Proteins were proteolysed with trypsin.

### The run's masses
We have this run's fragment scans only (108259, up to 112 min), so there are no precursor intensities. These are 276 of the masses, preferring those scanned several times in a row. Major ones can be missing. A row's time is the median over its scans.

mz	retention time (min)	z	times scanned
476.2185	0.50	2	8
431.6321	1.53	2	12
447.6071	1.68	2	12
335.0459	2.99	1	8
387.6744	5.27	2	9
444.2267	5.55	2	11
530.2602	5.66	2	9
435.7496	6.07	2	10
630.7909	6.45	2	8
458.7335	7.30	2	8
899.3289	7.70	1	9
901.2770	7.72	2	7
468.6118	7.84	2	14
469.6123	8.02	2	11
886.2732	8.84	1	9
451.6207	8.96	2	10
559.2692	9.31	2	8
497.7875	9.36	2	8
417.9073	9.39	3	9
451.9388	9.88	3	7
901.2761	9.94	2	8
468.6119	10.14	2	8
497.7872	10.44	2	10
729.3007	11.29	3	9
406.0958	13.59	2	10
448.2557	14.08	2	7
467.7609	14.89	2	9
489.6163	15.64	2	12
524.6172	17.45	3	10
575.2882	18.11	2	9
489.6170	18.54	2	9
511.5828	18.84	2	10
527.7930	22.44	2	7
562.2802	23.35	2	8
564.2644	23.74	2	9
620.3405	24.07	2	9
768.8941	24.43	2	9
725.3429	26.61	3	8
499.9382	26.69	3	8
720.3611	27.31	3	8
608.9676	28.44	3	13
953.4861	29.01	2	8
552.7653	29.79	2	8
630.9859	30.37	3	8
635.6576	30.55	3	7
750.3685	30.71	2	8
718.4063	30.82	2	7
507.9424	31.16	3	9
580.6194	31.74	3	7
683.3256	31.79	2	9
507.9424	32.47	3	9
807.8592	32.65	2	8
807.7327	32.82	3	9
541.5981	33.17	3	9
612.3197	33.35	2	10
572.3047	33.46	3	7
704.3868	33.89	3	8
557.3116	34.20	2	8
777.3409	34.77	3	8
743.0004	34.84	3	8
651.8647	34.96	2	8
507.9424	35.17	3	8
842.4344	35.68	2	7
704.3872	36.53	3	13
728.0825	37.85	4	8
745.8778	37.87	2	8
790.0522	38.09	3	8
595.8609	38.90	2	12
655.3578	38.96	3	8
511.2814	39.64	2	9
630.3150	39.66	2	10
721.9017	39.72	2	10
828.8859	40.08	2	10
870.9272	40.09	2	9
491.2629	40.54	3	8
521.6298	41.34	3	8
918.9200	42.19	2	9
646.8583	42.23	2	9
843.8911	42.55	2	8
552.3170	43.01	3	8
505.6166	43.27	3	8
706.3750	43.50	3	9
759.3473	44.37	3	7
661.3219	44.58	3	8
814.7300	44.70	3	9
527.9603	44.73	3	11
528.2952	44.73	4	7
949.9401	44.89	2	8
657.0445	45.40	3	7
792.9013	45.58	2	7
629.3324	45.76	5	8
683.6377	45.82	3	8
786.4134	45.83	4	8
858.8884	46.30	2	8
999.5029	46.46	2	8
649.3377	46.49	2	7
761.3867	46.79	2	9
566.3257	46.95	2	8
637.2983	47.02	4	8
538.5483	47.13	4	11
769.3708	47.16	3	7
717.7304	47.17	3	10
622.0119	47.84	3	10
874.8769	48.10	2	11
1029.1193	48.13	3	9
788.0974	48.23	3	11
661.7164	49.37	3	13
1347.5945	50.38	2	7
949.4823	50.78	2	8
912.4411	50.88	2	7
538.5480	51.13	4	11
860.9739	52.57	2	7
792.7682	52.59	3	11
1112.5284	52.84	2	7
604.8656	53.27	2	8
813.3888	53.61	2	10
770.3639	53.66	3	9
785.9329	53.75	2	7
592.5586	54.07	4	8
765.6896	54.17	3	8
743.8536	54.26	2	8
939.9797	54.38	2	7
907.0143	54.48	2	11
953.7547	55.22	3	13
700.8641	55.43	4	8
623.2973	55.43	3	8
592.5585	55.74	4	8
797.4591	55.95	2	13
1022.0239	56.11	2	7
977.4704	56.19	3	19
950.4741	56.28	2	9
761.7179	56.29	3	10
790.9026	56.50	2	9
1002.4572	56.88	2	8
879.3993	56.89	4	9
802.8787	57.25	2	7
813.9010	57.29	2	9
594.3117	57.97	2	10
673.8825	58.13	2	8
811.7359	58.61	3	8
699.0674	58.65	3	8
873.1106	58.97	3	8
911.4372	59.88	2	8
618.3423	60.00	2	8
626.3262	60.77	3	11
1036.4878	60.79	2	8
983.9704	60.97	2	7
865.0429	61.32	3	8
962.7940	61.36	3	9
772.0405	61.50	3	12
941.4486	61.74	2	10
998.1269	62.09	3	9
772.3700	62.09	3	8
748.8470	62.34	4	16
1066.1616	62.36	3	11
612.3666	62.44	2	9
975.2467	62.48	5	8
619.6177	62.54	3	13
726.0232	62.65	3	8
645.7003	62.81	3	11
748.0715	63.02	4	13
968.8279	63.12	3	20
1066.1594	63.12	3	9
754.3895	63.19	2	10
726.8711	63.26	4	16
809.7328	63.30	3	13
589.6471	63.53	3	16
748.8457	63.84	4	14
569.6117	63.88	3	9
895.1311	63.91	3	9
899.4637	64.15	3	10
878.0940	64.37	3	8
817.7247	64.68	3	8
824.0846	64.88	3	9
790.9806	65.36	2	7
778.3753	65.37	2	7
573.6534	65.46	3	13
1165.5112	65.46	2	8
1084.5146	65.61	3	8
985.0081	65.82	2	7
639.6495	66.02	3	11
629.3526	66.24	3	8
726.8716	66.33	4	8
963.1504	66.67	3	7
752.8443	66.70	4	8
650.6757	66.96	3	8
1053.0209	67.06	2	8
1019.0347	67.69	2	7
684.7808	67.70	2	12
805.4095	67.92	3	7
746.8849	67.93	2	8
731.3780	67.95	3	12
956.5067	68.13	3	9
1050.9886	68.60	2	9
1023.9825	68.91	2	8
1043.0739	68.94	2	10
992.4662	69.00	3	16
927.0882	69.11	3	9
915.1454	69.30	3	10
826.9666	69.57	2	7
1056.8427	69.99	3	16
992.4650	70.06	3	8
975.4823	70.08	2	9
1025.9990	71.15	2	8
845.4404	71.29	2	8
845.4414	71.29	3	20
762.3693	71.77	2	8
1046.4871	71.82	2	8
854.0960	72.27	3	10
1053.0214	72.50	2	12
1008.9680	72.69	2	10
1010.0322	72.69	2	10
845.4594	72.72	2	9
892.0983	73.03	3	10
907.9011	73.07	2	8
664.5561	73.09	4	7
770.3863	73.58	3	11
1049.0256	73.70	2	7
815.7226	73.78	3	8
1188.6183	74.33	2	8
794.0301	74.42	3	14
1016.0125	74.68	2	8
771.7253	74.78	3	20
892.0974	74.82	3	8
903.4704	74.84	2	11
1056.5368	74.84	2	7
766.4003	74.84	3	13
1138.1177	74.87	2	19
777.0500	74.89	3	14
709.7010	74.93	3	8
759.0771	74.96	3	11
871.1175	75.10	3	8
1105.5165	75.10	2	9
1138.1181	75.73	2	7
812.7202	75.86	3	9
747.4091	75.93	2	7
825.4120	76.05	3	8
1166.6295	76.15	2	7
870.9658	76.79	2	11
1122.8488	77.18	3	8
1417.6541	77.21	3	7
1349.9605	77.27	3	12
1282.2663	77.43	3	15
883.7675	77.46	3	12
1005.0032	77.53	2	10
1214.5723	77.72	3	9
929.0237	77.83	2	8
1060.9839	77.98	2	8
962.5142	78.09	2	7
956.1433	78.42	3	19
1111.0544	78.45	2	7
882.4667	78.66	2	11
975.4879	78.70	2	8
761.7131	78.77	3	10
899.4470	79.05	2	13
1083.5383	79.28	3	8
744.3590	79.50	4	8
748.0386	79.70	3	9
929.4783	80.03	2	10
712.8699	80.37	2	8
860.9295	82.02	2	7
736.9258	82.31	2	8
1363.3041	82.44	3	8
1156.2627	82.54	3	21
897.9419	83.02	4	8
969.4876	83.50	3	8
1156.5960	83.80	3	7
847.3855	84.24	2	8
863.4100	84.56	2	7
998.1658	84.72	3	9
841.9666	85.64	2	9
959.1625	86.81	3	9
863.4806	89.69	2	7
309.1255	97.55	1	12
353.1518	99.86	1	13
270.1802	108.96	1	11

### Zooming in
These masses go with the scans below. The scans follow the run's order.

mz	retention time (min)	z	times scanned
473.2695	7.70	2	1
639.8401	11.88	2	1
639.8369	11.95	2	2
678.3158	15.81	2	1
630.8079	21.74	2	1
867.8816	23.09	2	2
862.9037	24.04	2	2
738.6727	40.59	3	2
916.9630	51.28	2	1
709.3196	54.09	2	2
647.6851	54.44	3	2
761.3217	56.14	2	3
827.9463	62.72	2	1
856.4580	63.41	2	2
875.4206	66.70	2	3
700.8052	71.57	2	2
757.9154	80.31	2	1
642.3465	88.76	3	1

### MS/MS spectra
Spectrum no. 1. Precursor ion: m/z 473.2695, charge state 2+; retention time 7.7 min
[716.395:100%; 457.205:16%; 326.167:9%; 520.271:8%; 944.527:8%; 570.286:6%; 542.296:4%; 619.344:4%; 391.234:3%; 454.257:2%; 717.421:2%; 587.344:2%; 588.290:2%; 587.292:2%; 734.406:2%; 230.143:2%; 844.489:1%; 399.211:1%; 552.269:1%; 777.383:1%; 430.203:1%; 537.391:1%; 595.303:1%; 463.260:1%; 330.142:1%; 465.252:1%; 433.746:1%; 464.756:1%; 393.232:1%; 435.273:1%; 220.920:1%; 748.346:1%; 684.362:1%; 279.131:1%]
Top candidate: TKPVEMLK
Match probability: 90%
Interpreted peaks: y6 at 716.395; int(PVEM) at 457.205; int(PVE) at 326.167; y4 at 520.271; y5 at 619.344; y3 at 391.234; y7 at 844.489; precursor-17^2 at 464.756

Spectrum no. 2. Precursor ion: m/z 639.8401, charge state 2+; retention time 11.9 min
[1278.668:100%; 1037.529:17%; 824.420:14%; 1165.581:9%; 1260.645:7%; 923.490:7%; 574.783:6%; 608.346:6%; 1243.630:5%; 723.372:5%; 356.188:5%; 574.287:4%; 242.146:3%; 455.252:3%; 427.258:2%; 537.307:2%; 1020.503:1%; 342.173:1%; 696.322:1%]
Top candidate: IQNVTDASFRK
Match probability: 99%
Interpreted peaks: precursor at 1278.668; y9 at 1037.529; y7 at 824.420; y10 at 1165.581; y8 at 923.490; y10-17^2 at 574.783; y5 at 608.346; y6 at 723.372; b3 at 356.188; y10-18^2 at 574.287; b2 at 242.146; b4 at 455.252; y4 at 537.307; y9-17 at 1020.503; int(QNV) at 342.173

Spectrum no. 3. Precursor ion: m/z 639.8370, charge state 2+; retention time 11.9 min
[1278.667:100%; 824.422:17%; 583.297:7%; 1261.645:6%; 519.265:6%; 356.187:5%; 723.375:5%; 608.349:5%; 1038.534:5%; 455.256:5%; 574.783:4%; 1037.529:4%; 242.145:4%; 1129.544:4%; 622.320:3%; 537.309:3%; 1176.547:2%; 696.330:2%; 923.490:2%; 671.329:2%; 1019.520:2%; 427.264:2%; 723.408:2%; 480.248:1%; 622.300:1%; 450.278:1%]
Same precursor as scan 2 and at about the same time. The peaks in common include that scan's b3, b4, y4, y5, y6, y7, y8 and y9.
Top candidate: IQNVTDASFRK
Match probability: 99%
Interpreted peaks: precursor at 1278.667; y7 at 824.422; y10^2 at 583.297; y9^2 at 519.265; b3 at 356.187; y6 at 723.375; y5 at 608.349; y9 iso1 at 1038.534; b4 at 455.256; y10-17^2 at 574.783; y9 at 1037.529; b2 at 242.145; y4 at 537.309; y8 at 923.490; b6 at 671.329; y9-18 at 1019.520; a4 at 427.264; y3 at 450.278

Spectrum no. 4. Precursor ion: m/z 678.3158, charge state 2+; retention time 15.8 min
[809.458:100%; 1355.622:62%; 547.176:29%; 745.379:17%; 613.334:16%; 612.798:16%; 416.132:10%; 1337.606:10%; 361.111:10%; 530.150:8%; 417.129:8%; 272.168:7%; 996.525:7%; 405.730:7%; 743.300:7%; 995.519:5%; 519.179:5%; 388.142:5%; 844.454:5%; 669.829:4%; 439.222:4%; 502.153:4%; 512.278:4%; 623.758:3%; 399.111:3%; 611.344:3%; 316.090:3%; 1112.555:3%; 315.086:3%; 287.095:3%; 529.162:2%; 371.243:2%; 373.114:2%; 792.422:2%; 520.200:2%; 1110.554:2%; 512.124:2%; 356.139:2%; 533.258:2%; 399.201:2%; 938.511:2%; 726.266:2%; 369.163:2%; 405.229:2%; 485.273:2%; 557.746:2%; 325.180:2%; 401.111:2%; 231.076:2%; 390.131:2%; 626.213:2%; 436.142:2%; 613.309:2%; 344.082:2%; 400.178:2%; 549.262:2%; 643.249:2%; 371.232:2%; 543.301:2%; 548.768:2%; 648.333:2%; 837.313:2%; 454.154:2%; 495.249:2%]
Top candidate: MNDGEPVQNVPR
Match probability: 99%
Interpreted peaks: y7 at 809.458; precursor at 1355.622; b5 at 547.176; y5 at 613.334; y11^2 at 612.798; b3 at 361.111; b5-17 at 530.150; y2 at 272.168; b7 at 743.300; y9 at 995.519; a5 at 519.179; int(NDG) at 287.095; b5-18 at 529.162; y3 at 371.243; y7-17 at 792.422; y10 at 1110.554; y8 at 938.511; b7-17 at 726.266; y7^2 at 405.229; y4 at 485.273; b4-17 at 401.111; b6-18 at 626.213; b3-17 at 344.082

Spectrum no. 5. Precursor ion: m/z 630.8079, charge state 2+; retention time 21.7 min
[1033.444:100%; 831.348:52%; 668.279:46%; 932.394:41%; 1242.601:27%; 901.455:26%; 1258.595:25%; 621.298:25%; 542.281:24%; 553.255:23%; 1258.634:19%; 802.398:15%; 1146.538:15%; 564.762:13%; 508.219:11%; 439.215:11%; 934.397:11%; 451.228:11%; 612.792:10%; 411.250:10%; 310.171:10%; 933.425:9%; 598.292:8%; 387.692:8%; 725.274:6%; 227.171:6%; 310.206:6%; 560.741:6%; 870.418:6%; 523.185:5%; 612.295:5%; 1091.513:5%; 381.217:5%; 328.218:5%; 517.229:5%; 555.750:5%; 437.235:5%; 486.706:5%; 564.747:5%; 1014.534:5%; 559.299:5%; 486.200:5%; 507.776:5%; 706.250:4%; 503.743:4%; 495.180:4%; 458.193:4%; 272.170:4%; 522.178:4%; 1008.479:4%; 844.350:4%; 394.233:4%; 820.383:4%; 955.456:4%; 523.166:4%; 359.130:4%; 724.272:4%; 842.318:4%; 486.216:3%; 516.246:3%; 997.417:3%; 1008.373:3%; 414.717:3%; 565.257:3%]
Top candidate: ILTTYDNEYK selected as M+1
Match probability: 99%
Interpreted peaks: y8 at 1033.444; y6 at 831.348; y5 at 668.279; y7 at 932.394; precursor-18^2 at 621.298; y4 at 553.255; y9 at 1146.538; y9-18^2 at 564.762; y8-18^2 at 508.219; y3 at 439.215; b4-18 at 411.250; y2 at 310.171; b8-17 at 933.425; b2 at 227.171; b3-18 at 310.206; int(YDNE) iso1 at 523.185; b3 at 328.218; y8^2 at 517.229; y7-17^2 at 458.193; int(YDNE) at 522.178; y9-17^2 at 565.257

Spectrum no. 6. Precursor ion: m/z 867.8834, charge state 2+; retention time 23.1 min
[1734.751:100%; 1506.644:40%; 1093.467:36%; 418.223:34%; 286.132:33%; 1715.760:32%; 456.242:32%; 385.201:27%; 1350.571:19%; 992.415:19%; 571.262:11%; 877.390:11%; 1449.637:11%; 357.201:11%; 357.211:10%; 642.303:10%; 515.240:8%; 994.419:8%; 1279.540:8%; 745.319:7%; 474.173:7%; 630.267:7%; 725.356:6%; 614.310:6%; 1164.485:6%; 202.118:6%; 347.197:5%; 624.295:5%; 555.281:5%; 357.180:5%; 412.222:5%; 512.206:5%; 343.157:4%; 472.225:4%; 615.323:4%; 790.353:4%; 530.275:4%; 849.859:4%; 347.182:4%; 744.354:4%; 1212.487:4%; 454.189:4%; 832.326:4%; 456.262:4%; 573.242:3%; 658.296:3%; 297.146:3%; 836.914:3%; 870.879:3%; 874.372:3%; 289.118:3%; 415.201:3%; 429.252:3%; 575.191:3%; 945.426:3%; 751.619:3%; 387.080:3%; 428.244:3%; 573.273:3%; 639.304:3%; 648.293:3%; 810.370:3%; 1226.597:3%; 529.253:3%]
Top candidate: DIGVADATDSDQEAAEK
Match probability: 99%
Interpreted peaks: precursor at 1734.751; y15 at 1506.644; y10 at 1093.467; y4 at 418.223; b5 at 456.242; b4 at 385.201; y13 at 1350.571; y9 at 992.415; b6 at 571.262; y8 at 877.390; y14 at 1449.637; a4 at 357.211; b7 at 642.303; y12 at 1279.540; y15-17^2 at 745.319; b8-18 at 725.356; a7 at 614.310; y11 at 1164.485; y3 at 347.197; b7-18 at 624.295; y7 at 790.353; y6-17 at 658.296; b10 at 945.426; y16^2 at 810.370; y5-18 at 529.253

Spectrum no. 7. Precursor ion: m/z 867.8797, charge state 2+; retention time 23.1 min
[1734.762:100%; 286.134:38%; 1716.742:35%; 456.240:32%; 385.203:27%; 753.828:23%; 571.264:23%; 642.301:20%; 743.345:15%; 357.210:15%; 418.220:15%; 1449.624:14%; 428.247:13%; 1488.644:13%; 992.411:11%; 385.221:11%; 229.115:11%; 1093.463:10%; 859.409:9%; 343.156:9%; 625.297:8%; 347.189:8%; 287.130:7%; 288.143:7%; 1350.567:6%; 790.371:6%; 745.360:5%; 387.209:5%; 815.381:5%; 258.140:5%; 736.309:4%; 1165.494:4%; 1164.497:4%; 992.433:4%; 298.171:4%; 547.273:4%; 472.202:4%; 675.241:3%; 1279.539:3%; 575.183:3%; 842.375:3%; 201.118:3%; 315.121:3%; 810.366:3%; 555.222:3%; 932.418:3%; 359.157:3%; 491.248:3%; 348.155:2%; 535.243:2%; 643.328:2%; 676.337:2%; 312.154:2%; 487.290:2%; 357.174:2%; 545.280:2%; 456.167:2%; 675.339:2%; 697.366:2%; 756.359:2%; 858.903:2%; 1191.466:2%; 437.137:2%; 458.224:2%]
The same precursor as scan 6 and at about the same time. Shared peaks include that scan's y7, y9, y10, y11, y12, y13, y14 and y16^2.
Top candidate: DIGVADATDSDQEAAEK
Match probability: 99%
Interpreted peaks: precursor at 1734.762; b3 at 286.134; b5 at 456.240; b4 at 385.203; y15^2 at 753.828; b6 at 571.264; b7 at 642.301; b8 at 743.345; a4 at 357.210; y4 at 418.220; y14 at 1449.624; a5 at 428.247; y15-18 at 1488.644; y9 at 992.411; b2 at 229.115; y10 at 1093.463; int(GVAD) at 343.156; y3 at 347.189; y13 at 1350.567; y7 at 790.371; a3 at 258.140; y11 iso1 at 1165.494; y11 at 1164.497; y5 at 547.273; y12 at 1279.539; a2 at 201.118; y16^2 at 810.366; int(VADA) at 357.174; y6 at 675.339

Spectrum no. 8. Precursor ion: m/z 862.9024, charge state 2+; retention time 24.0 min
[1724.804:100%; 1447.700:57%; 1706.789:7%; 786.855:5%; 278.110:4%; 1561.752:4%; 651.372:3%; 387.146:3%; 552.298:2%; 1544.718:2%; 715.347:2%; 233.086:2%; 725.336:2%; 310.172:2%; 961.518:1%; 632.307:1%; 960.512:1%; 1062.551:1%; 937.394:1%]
Top candidate: YNPSSDTATHVELYK
Match probability: 99%
Interpreted peaks: precursor at 1724.804; y13 at 1447.700; b2 at 278.110; y14 at 1561.752; y5 at 651.372; int(PSSD) at 387.146; y4 at 552.298; y14-17 at 1544.718; y13-18^2 at 715.347; y2 at 310.172; y8 iso1 at 961.518; y11^2 at 632.307; y8 at 960.512; b9 at 937.394

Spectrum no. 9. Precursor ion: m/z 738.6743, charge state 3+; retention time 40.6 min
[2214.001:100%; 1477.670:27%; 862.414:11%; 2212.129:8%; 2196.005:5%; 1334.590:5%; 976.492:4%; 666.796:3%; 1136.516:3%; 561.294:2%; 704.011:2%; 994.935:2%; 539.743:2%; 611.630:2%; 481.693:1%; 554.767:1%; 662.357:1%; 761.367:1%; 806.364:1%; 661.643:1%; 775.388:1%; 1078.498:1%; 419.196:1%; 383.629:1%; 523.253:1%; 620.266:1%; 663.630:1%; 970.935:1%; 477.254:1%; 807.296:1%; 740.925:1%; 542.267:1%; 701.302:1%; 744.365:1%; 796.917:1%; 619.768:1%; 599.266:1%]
Top candidate: IDAFREMIC(cam)SETAEEREK
Match probability: 90%
Interpreted peaks: precursor at 2214.001; y7 at 862.414; b11-18 at 1334.590; b8 at 976.492; b9 at 1136.516; y4 at 561.294; y6 at 761.367; y13^2 at 806.364; y9 at 1078.498; y10^2 iso1 at 620.266; y6-17 at 744.365; y10^2 at 619.768

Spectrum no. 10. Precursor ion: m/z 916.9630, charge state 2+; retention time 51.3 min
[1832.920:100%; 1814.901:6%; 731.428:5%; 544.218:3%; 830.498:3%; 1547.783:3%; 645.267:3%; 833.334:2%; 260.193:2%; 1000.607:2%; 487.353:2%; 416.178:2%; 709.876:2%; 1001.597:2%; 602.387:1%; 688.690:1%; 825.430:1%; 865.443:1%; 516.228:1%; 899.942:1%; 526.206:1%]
Top candidate: DAVEETGMGIVEDKVIK
Match probability: 99%
Interpreted peaks: precursor at 1832.920; y6 at 731.428; b5 at 544.218; y7 at 830.498; y14 at 1547.783; b6 at 645.267; b8 at 833.334; y2 at 260.193; y9 at 1000.607; y4 at 487.353; y13^2 at 709.876; y5 at 602.387; a5 at 516.228; b5-18 at 526.206

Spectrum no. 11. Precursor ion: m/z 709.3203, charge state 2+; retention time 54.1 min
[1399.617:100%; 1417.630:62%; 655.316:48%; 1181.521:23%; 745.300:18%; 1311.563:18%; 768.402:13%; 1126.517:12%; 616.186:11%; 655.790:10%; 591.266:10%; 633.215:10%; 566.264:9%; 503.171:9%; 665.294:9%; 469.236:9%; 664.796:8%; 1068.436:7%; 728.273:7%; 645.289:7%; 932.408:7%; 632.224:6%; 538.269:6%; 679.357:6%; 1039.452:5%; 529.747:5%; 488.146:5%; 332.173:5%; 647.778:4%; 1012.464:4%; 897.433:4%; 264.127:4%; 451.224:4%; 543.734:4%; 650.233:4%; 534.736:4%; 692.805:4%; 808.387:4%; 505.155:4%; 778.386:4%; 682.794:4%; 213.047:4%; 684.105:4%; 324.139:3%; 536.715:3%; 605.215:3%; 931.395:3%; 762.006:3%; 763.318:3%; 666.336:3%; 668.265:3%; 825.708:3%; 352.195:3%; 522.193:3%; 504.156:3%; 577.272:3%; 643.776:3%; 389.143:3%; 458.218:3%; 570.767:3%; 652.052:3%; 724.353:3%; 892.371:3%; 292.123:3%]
Top candidate: QYNDEIWHLEA
Match probability: 99%
Interpreted peaks: precursor at 1417.630; y5 at 655.316; b9-18 at 1181.521; b6-18 at 745.300; b10-17 at 1311.563; y6 at 768.402; y9 at 1126.517; b10-18^2 at 655.790; b9-18^2 at 591.266; b5-17 at 633.215; int(EIWH) at 566.264; b10^2 iso1 at 665.294; y4 at 469.236; b10^2 at 664.796; b8-18 at 1068.436; y10^2 at 645.289; b5-18 at 632.224; y3 at 332.173; y8 at 1012.464; y7 at 897.433; y4-18 at 451.224; b8^2 at 543.734; b5 at 650.233; b8-18^2 at 534.736; b7-18 at 931.395; b6 at 763.318; b3-17 at 389.143; b2 at 292.123

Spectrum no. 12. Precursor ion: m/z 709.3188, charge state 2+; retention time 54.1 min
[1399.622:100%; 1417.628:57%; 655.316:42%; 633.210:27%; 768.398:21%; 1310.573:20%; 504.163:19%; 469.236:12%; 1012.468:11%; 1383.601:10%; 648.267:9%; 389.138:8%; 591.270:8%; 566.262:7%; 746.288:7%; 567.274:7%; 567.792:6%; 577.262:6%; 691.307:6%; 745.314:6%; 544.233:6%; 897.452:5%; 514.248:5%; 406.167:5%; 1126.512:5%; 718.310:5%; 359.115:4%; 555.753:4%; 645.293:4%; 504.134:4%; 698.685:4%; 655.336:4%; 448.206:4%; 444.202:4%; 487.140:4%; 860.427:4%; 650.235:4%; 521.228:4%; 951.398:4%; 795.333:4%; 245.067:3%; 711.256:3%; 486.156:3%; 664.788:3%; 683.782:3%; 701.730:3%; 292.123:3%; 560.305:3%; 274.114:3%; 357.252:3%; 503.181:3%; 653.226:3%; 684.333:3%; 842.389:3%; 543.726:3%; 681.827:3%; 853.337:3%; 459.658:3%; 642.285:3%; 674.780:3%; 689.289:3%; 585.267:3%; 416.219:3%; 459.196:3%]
The same precursor as scan 11 and at about the same time. Recurring here: scan 11's b10^2, y4, y5, y6, y7, y8, y9 and y10^2.
Top candidate: QYNDEIWHLEA
Match probability: 99%
Interpreted peaks: precursor at 1417.628; y5 at 655.316; b5-17 at 633.210; y6 at 768.398; b10-18 at 1310.573; b4-17 at 504.163; y4 at 469.236; y8 at 1012.468; b3-17 at 389.138; b9-18^2 at 591.270; b6-17 at 746.288; b6-18 at 745.314; int(DEIW) at 544.233; y7 at 897.452; b3 at 406.167; y9 at 1126.512; int(NDE) at 359.115; y10^2 at 645.293; b5 at 650.235; b10^2 at 664.788; b2 at 292.123; b2-18 at 274.114; b4-18 at 503.181; b8^2 at 543.726

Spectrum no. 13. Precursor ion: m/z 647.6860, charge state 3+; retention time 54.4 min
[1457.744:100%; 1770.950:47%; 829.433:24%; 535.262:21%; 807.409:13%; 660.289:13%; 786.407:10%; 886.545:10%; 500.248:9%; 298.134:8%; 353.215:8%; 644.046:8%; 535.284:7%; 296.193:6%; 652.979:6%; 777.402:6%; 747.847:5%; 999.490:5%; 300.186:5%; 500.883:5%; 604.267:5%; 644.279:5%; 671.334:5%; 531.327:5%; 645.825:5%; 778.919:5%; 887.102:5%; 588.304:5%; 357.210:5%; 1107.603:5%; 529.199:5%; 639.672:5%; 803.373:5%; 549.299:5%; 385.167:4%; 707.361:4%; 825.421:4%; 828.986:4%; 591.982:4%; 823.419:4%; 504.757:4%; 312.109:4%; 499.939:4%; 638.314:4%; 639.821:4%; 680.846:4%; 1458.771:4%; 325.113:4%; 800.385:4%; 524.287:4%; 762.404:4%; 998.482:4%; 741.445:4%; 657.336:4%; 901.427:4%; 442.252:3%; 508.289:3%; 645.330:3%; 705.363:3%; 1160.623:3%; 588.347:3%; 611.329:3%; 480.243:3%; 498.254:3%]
Top candidate: AVISIPAEISKEDAIAEGK
Match probability: 90%
Interpreted peaks: y14 at 1457.744; y17 at 1770.950; y16^2 at 829.433; b4-18 at 353.215; y15-17^2 at 777.402; y13^2 at 680.846; y12^2 at 645.330; y11 at 1160.623; y6 at 588.347; b12-17^2 at 611.329; int(PAEIS) at 498.254

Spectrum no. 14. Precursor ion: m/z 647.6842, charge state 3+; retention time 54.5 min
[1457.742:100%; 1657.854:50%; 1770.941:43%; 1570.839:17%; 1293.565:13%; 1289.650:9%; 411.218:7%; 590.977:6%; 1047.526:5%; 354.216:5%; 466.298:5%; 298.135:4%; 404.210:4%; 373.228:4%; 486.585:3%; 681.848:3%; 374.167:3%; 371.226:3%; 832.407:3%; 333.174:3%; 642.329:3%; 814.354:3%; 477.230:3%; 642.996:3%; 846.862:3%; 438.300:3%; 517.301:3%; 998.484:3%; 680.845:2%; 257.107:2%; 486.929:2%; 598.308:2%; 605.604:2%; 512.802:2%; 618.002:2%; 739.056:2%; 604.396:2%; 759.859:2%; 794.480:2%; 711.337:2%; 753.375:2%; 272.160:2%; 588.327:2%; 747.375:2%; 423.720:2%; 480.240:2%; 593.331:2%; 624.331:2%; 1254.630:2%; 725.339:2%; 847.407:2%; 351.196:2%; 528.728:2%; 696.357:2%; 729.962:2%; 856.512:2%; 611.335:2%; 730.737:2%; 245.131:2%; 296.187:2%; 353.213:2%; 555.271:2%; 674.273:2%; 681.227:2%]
The same precursor as scan 13 and at about the same time. Recurring here: scan 13's y13^2, y14 and y17.
Top candidate: AVISIPAEISKEDAIAEGK
Match probability: 99%
Interpreted peaks: y14 at 1457.742; y16 at 1657.854; y17 at 1770.941; y15 at 1570.839; y12 at 1289.650; int(IPAE) at 411.218; y10 at 1047.526; b5-18 at 466.298; y4 at 404.210; b4 at 371.226; y8 at 832.407; y3 at 333.174; y5 at 517.301; y13^2 at 680.845; y6 at 588.327; b12-17^2 at 611.335; b4-18 at 353.213

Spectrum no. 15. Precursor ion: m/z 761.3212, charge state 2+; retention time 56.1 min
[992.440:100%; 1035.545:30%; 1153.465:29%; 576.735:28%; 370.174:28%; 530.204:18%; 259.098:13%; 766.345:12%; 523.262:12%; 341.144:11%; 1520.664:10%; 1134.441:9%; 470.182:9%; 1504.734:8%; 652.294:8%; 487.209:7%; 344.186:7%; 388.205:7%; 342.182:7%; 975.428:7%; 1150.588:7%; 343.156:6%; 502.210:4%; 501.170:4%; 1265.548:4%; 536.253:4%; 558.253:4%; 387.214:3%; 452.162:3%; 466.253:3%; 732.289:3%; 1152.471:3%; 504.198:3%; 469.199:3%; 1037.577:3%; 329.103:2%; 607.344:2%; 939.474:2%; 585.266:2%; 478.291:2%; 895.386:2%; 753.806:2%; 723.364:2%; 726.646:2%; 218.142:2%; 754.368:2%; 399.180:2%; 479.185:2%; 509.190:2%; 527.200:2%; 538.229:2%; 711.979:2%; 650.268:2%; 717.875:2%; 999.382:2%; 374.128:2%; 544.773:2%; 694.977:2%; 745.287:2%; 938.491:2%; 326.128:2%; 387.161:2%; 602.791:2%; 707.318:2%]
Top candidate: C(pyrocam)LLC(cam)PENEGYAGR
Match probability: 75%
Interpreted peaks: y9 at 992.440; y10^2 at 576.735; b3 at 370.174; b4 at 530.204; y7 at 766.345; y5 at 523.262; int(PEN) at 341.144; y10-18 at 1134.441; int(PENE) at 470.182; y6 at 652.294; a3 at 342.182; y9-17 at 975.428; a4 at 502.210; int(C(cam)PEN) at 501.170; y11 at 1265.548; y10 at 1152.471; y8 at 895.386; b8 at 999.382

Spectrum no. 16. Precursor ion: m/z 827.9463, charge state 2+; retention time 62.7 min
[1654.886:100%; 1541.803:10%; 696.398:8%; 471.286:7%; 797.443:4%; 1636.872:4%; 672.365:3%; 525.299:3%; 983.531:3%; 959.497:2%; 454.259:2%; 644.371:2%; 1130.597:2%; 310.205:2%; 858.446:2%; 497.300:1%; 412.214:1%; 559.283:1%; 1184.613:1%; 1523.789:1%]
Top candidate: LPVGSAFWTPQPNLK
Match probability: 99%
Interpreted peaks: precursor at 1654.886; y14 at 1541.803; y6 at 696.398; y4 at 471.286; y7 at 797.443; b7 at 672.365; b6 at 525.299; y8 at 983.531; b9 at 959.497; b5 at 454.259; a7 at 644.371; y9 at 1130.597; b3 at 310.205; b8 at 858.446; int(PVGSA) at 412.214; int(PVGSAF) at 559.283; b11 at 1184.613; y14-18 at 1523.789

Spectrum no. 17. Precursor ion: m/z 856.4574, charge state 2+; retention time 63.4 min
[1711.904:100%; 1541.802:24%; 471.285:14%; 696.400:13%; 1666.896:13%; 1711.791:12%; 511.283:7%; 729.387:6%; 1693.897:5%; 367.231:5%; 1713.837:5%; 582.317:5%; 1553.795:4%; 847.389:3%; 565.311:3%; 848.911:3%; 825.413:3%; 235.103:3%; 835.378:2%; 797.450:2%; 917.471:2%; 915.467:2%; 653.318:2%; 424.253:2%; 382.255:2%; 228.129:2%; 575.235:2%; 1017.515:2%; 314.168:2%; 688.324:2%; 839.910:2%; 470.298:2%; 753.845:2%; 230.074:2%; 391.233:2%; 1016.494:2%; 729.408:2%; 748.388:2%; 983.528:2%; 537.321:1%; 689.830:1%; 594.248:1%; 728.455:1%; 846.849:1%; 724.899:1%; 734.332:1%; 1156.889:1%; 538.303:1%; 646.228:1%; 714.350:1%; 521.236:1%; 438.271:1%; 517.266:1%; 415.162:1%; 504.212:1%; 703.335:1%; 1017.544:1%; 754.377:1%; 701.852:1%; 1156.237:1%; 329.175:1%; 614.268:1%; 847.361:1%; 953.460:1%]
Compared with scan 16, the neutral mass is about 57.02 Da heavier. Shared peaks include that scan's y4, y6, y7, y8 and y14. Shifted by that mass: scan 16's b3 to 367.231, b5 to 511.283, b6 to 582.317, b7 to 729.387, b8 to 915.467.
Top candidate: (cam)-LPVGSAFWTPQPNLK
Match probability: 90%
Interpreted peaks: precursor at 1711.904; y14 at 1541.802; y4 at 471.285; y6 at 696.400; b5 at 511.283; b7 at 729.387; b3 at 367.231; b6 at 582.317; y7 at 797.450; b8 at 915.467; b4 at 424.253; y8 at 983.528

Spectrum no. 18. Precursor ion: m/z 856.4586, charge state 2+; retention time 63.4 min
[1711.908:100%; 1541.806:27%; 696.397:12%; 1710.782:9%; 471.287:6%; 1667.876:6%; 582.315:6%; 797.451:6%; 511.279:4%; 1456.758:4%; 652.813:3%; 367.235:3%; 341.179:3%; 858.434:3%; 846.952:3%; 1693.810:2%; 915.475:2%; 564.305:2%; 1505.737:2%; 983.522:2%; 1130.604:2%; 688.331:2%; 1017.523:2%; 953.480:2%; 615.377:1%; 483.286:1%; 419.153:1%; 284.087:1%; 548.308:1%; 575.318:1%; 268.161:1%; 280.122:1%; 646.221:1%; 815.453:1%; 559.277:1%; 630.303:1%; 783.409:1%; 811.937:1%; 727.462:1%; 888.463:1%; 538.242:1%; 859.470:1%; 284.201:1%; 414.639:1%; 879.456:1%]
Same precursor as scan 17 and at about the same time. Recurring here: that scan's b5, b6, b8, y4, y6, y7, y8 and y14.
Top candidate: (cam)-LPVGSAFWTPQPNLK
Match probability: 90%
Interpreted peaks: precursor at 1711.908; y14 at 1541.806; y6 at 696.397; y4 at 471.287; b6 at 582.315; y7 at 797.451; b5 at 511.279; b3 at 367.235; int(PVGS) at 341.179; b8 at 915.475; b6-18 at 564.305; y8 at 983.522; y9 at 1130.604; a5 at 483.286; b2 at 268.161

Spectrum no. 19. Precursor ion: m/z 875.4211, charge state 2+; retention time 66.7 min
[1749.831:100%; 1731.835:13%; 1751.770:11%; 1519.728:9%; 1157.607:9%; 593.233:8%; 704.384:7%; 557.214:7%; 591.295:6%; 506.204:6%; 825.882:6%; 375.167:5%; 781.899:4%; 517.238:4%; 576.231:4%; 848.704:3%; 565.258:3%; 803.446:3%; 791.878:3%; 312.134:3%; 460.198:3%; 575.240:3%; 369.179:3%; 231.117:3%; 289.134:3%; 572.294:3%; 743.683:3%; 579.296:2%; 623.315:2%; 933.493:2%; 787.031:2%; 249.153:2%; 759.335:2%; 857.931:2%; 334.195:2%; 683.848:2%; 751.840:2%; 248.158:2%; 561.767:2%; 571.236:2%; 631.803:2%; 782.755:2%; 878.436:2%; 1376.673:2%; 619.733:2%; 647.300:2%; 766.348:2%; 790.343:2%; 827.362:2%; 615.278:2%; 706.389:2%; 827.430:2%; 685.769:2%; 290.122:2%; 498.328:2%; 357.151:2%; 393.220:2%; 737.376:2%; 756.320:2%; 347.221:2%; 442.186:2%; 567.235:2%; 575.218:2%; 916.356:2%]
Top candidate: VMGSMSPQEVIDEVTK
Match probability: 99%
Interpreted peaks: precursor at 1749.831; y14 at 1519.728; y10 at 1157.607; b6 at 593.233; y6 at 704.384; y5 at 591.295; b5 at 506.204; y15^2 at 825.882; b4 at 375.167; y7 at 803.446; b6-18 at 575.240; b2 at 231.117; y10^2 at 579.296; y14-17^2 at 751.840; y2 at 248.158; b4-18 at 357.151; y3 at 347.221

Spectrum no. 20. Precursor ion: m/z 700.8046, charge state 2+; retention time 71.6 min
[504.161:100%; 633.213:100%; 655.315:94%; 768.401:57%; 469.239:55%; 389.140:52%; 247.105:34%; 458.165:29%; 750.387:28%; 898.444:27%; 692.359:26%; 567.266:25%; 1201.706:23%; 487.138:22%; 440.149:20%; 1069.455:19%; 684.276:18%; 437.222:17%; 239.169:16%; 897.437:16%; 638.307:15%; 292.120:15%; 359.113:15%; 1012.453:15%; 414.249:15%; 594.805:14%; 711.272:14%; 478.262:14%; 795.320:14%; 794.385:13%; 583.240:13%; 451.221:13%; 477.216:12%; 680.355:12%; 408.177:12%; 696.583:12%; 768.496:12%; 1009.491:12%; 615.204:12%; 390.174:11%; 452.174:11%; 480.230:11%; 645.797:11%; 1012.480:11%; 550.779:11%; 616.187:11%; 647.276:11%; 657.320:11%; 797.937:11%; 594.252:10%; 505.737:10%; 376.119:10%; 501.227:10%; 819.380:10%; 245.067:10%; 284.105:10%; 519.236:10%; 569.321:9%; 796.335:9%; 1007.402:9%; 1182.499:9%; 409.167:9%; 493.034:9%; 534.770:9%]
Compared with scan 12, the neutral mass is about 17.03 Da lighter. The peaks in common include that scan's y4, y5, y6, y7 and y8. Moved by the same mass: that scan's b3 to 389.140, b5 to 633.213.
Top candidate: (pyro)-QYNDEIWHLEA
Match probability: 99%
Interpreted peaks: b5 at 633.213; y5 at 655.315; y6 at 768.401; y4 at 469.239; b3 at 389.140; a2 at 247.105; y6-18 at 750.387; b4-17 at 487.138; b8 at 1069.455; y7 at 897.437; b9-17^2 at 583.240; y4-18 at 451.221; b5-18 at 615.204; y8 at 1012.480; b5-17 at 616.187; b10-18^2 at 647.276; b9 at 1182.499

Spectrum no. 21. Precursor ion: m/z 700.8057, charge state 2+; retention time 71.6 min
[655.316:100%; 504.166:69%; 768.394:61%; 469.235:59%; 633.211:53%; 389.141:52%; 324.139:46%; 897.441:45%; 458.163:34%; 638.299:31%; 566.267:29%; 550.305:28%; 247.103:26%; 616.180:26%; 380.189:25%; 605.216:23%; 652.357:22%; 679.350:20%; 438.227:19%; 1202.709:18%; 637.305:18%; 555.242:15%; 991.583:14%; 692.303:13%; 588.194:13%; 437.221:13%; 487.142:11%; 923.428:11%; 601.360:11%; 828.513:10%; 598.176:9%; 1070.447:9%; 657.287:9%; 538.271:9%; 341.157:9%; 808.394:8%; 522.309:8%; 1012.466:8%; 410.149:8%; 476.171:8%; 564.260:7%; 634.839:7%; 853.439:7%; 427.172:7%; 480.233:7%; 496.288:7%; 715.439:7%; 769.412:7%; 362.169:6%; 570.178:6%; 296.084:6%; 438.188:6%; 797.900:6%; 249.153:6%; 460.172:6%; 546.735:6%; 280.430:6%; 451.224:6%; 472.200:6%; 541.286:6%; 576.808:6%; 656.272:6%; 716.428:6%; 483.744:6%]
The same precursor as scan 20 and at about the same time. Shared peaks include scan 20's b3, b5, y4, y5, y6, y7 and y8.
Top candidate: (pyro)-QYNDEIWHLEA
Match probability: 99%
Interpreted peaks: y5 at 655.316; b4 at 504.166; y6 at 768.394; y4 at 469.235; b5 at 633.211; b3 at 389.141; y7 at 897.441; int(EIWH) at 566.267; int(IWHL) at 550.305; a2 at 247.103; b5-17 at 616.180; int(HLE) at 380.189; a5 at 605.216; y5-18 at 637.305; y9-17^2 at 555.242; precursor-17^2 at 692.303; b4-17 at 487.142; y8 at 1012.466; a4 at 476.171; y4-18 at 451.224; int(NDEI) at 472.200; b10^2 at 656.272

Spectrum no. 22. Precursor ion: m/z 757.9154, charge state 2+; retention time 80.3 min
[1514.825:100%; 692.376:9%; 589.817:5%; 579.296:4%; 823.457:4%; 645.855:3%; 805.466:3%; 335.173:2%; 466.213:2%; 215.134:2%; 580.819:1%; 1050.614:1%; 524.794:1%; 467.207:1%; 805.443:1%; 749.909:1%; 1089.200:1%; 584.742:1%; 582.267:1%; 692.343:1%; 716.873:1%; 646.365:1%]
Top candidate: (pyro)-QLLEDKILLMGMK
Match probability: 99%
Interpreted peaks: precursor at 1514.825; y6 at 692.376; y5 at 579.296; b7 at 823.457; y11^2 at 645.855; y7 at 805.466; y3 at 335.173; y4 at 466.213; y9^2 at 524.794; b7-18 at 805.443; b5 at 582.267

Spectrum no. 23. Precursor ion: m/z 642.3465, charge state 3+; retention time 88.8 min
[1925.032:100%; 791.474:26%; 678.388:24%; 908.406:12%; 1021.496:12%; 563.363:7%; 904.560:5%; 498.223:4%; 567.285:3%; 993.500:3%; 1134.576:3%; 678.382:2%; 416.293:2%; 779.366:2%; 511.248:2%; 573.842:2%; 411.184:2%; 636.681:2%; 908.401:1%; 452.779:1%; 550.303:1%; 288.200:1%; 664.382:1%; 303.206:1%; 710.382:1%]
Top candidate: (pyro)-QAEVRPDELLLDFLRK
Match probability: 99%
Interpreted peaks: precursor at 1925.032; y6 at 791.474; y5 at 678.388; b8 at 908.406; b9 at 1021.496; y4 at 563.363; y7 at 904.560; b5 at 567.285; b10 at 1134.576; y3 at 416.293; b7 at 779.366; b9^2 at 511.248; y9^2 at 573.842; b4 at 411.184; precursor-17^3 at 636.681; y7^2 at 452.779; y2 at 303.206

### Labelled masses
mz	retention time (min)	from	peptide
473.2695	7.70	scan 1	TKPVEMLK
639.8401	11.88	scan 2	IQNVTDASFRK
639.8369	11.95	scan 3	IQNVTDASFRK
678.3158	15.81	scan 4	MNDGEPVQNVPR
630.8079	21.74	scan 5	ILTTYDNEYK selected as M+1
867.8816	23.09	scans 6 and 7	DIGVADATDSDQEAAEK
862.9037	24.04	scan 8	YNPSSDTATHVELYK
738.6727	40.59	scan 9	IDAFREMIC(cam)SETAEEREK
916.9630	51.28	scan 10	DAVEETGMGIVEDKVIK
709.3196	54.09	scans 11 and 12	QYNDEIWHLEA
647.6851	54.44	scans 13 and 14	AVISIPAEISKEDAIAEGK
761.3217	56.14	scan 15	C(pyrocam)LLC(cam)PENEGYAGR (uncertain)
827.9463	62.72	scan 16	LPVGSAFWTPQPNLK
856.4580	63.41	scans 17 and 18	(cam)-LPVGSAFWTPQPNLK
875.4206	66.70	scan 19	VMGSMSPQEVIDEVTK
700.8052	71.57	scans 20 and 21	(pyro)-QYNDEIWHLEA
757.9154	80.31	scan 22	(pyro)-QLLEDKILLMGMK
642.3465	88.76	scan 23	(pyro)-QAEVRPDELLLDFLRK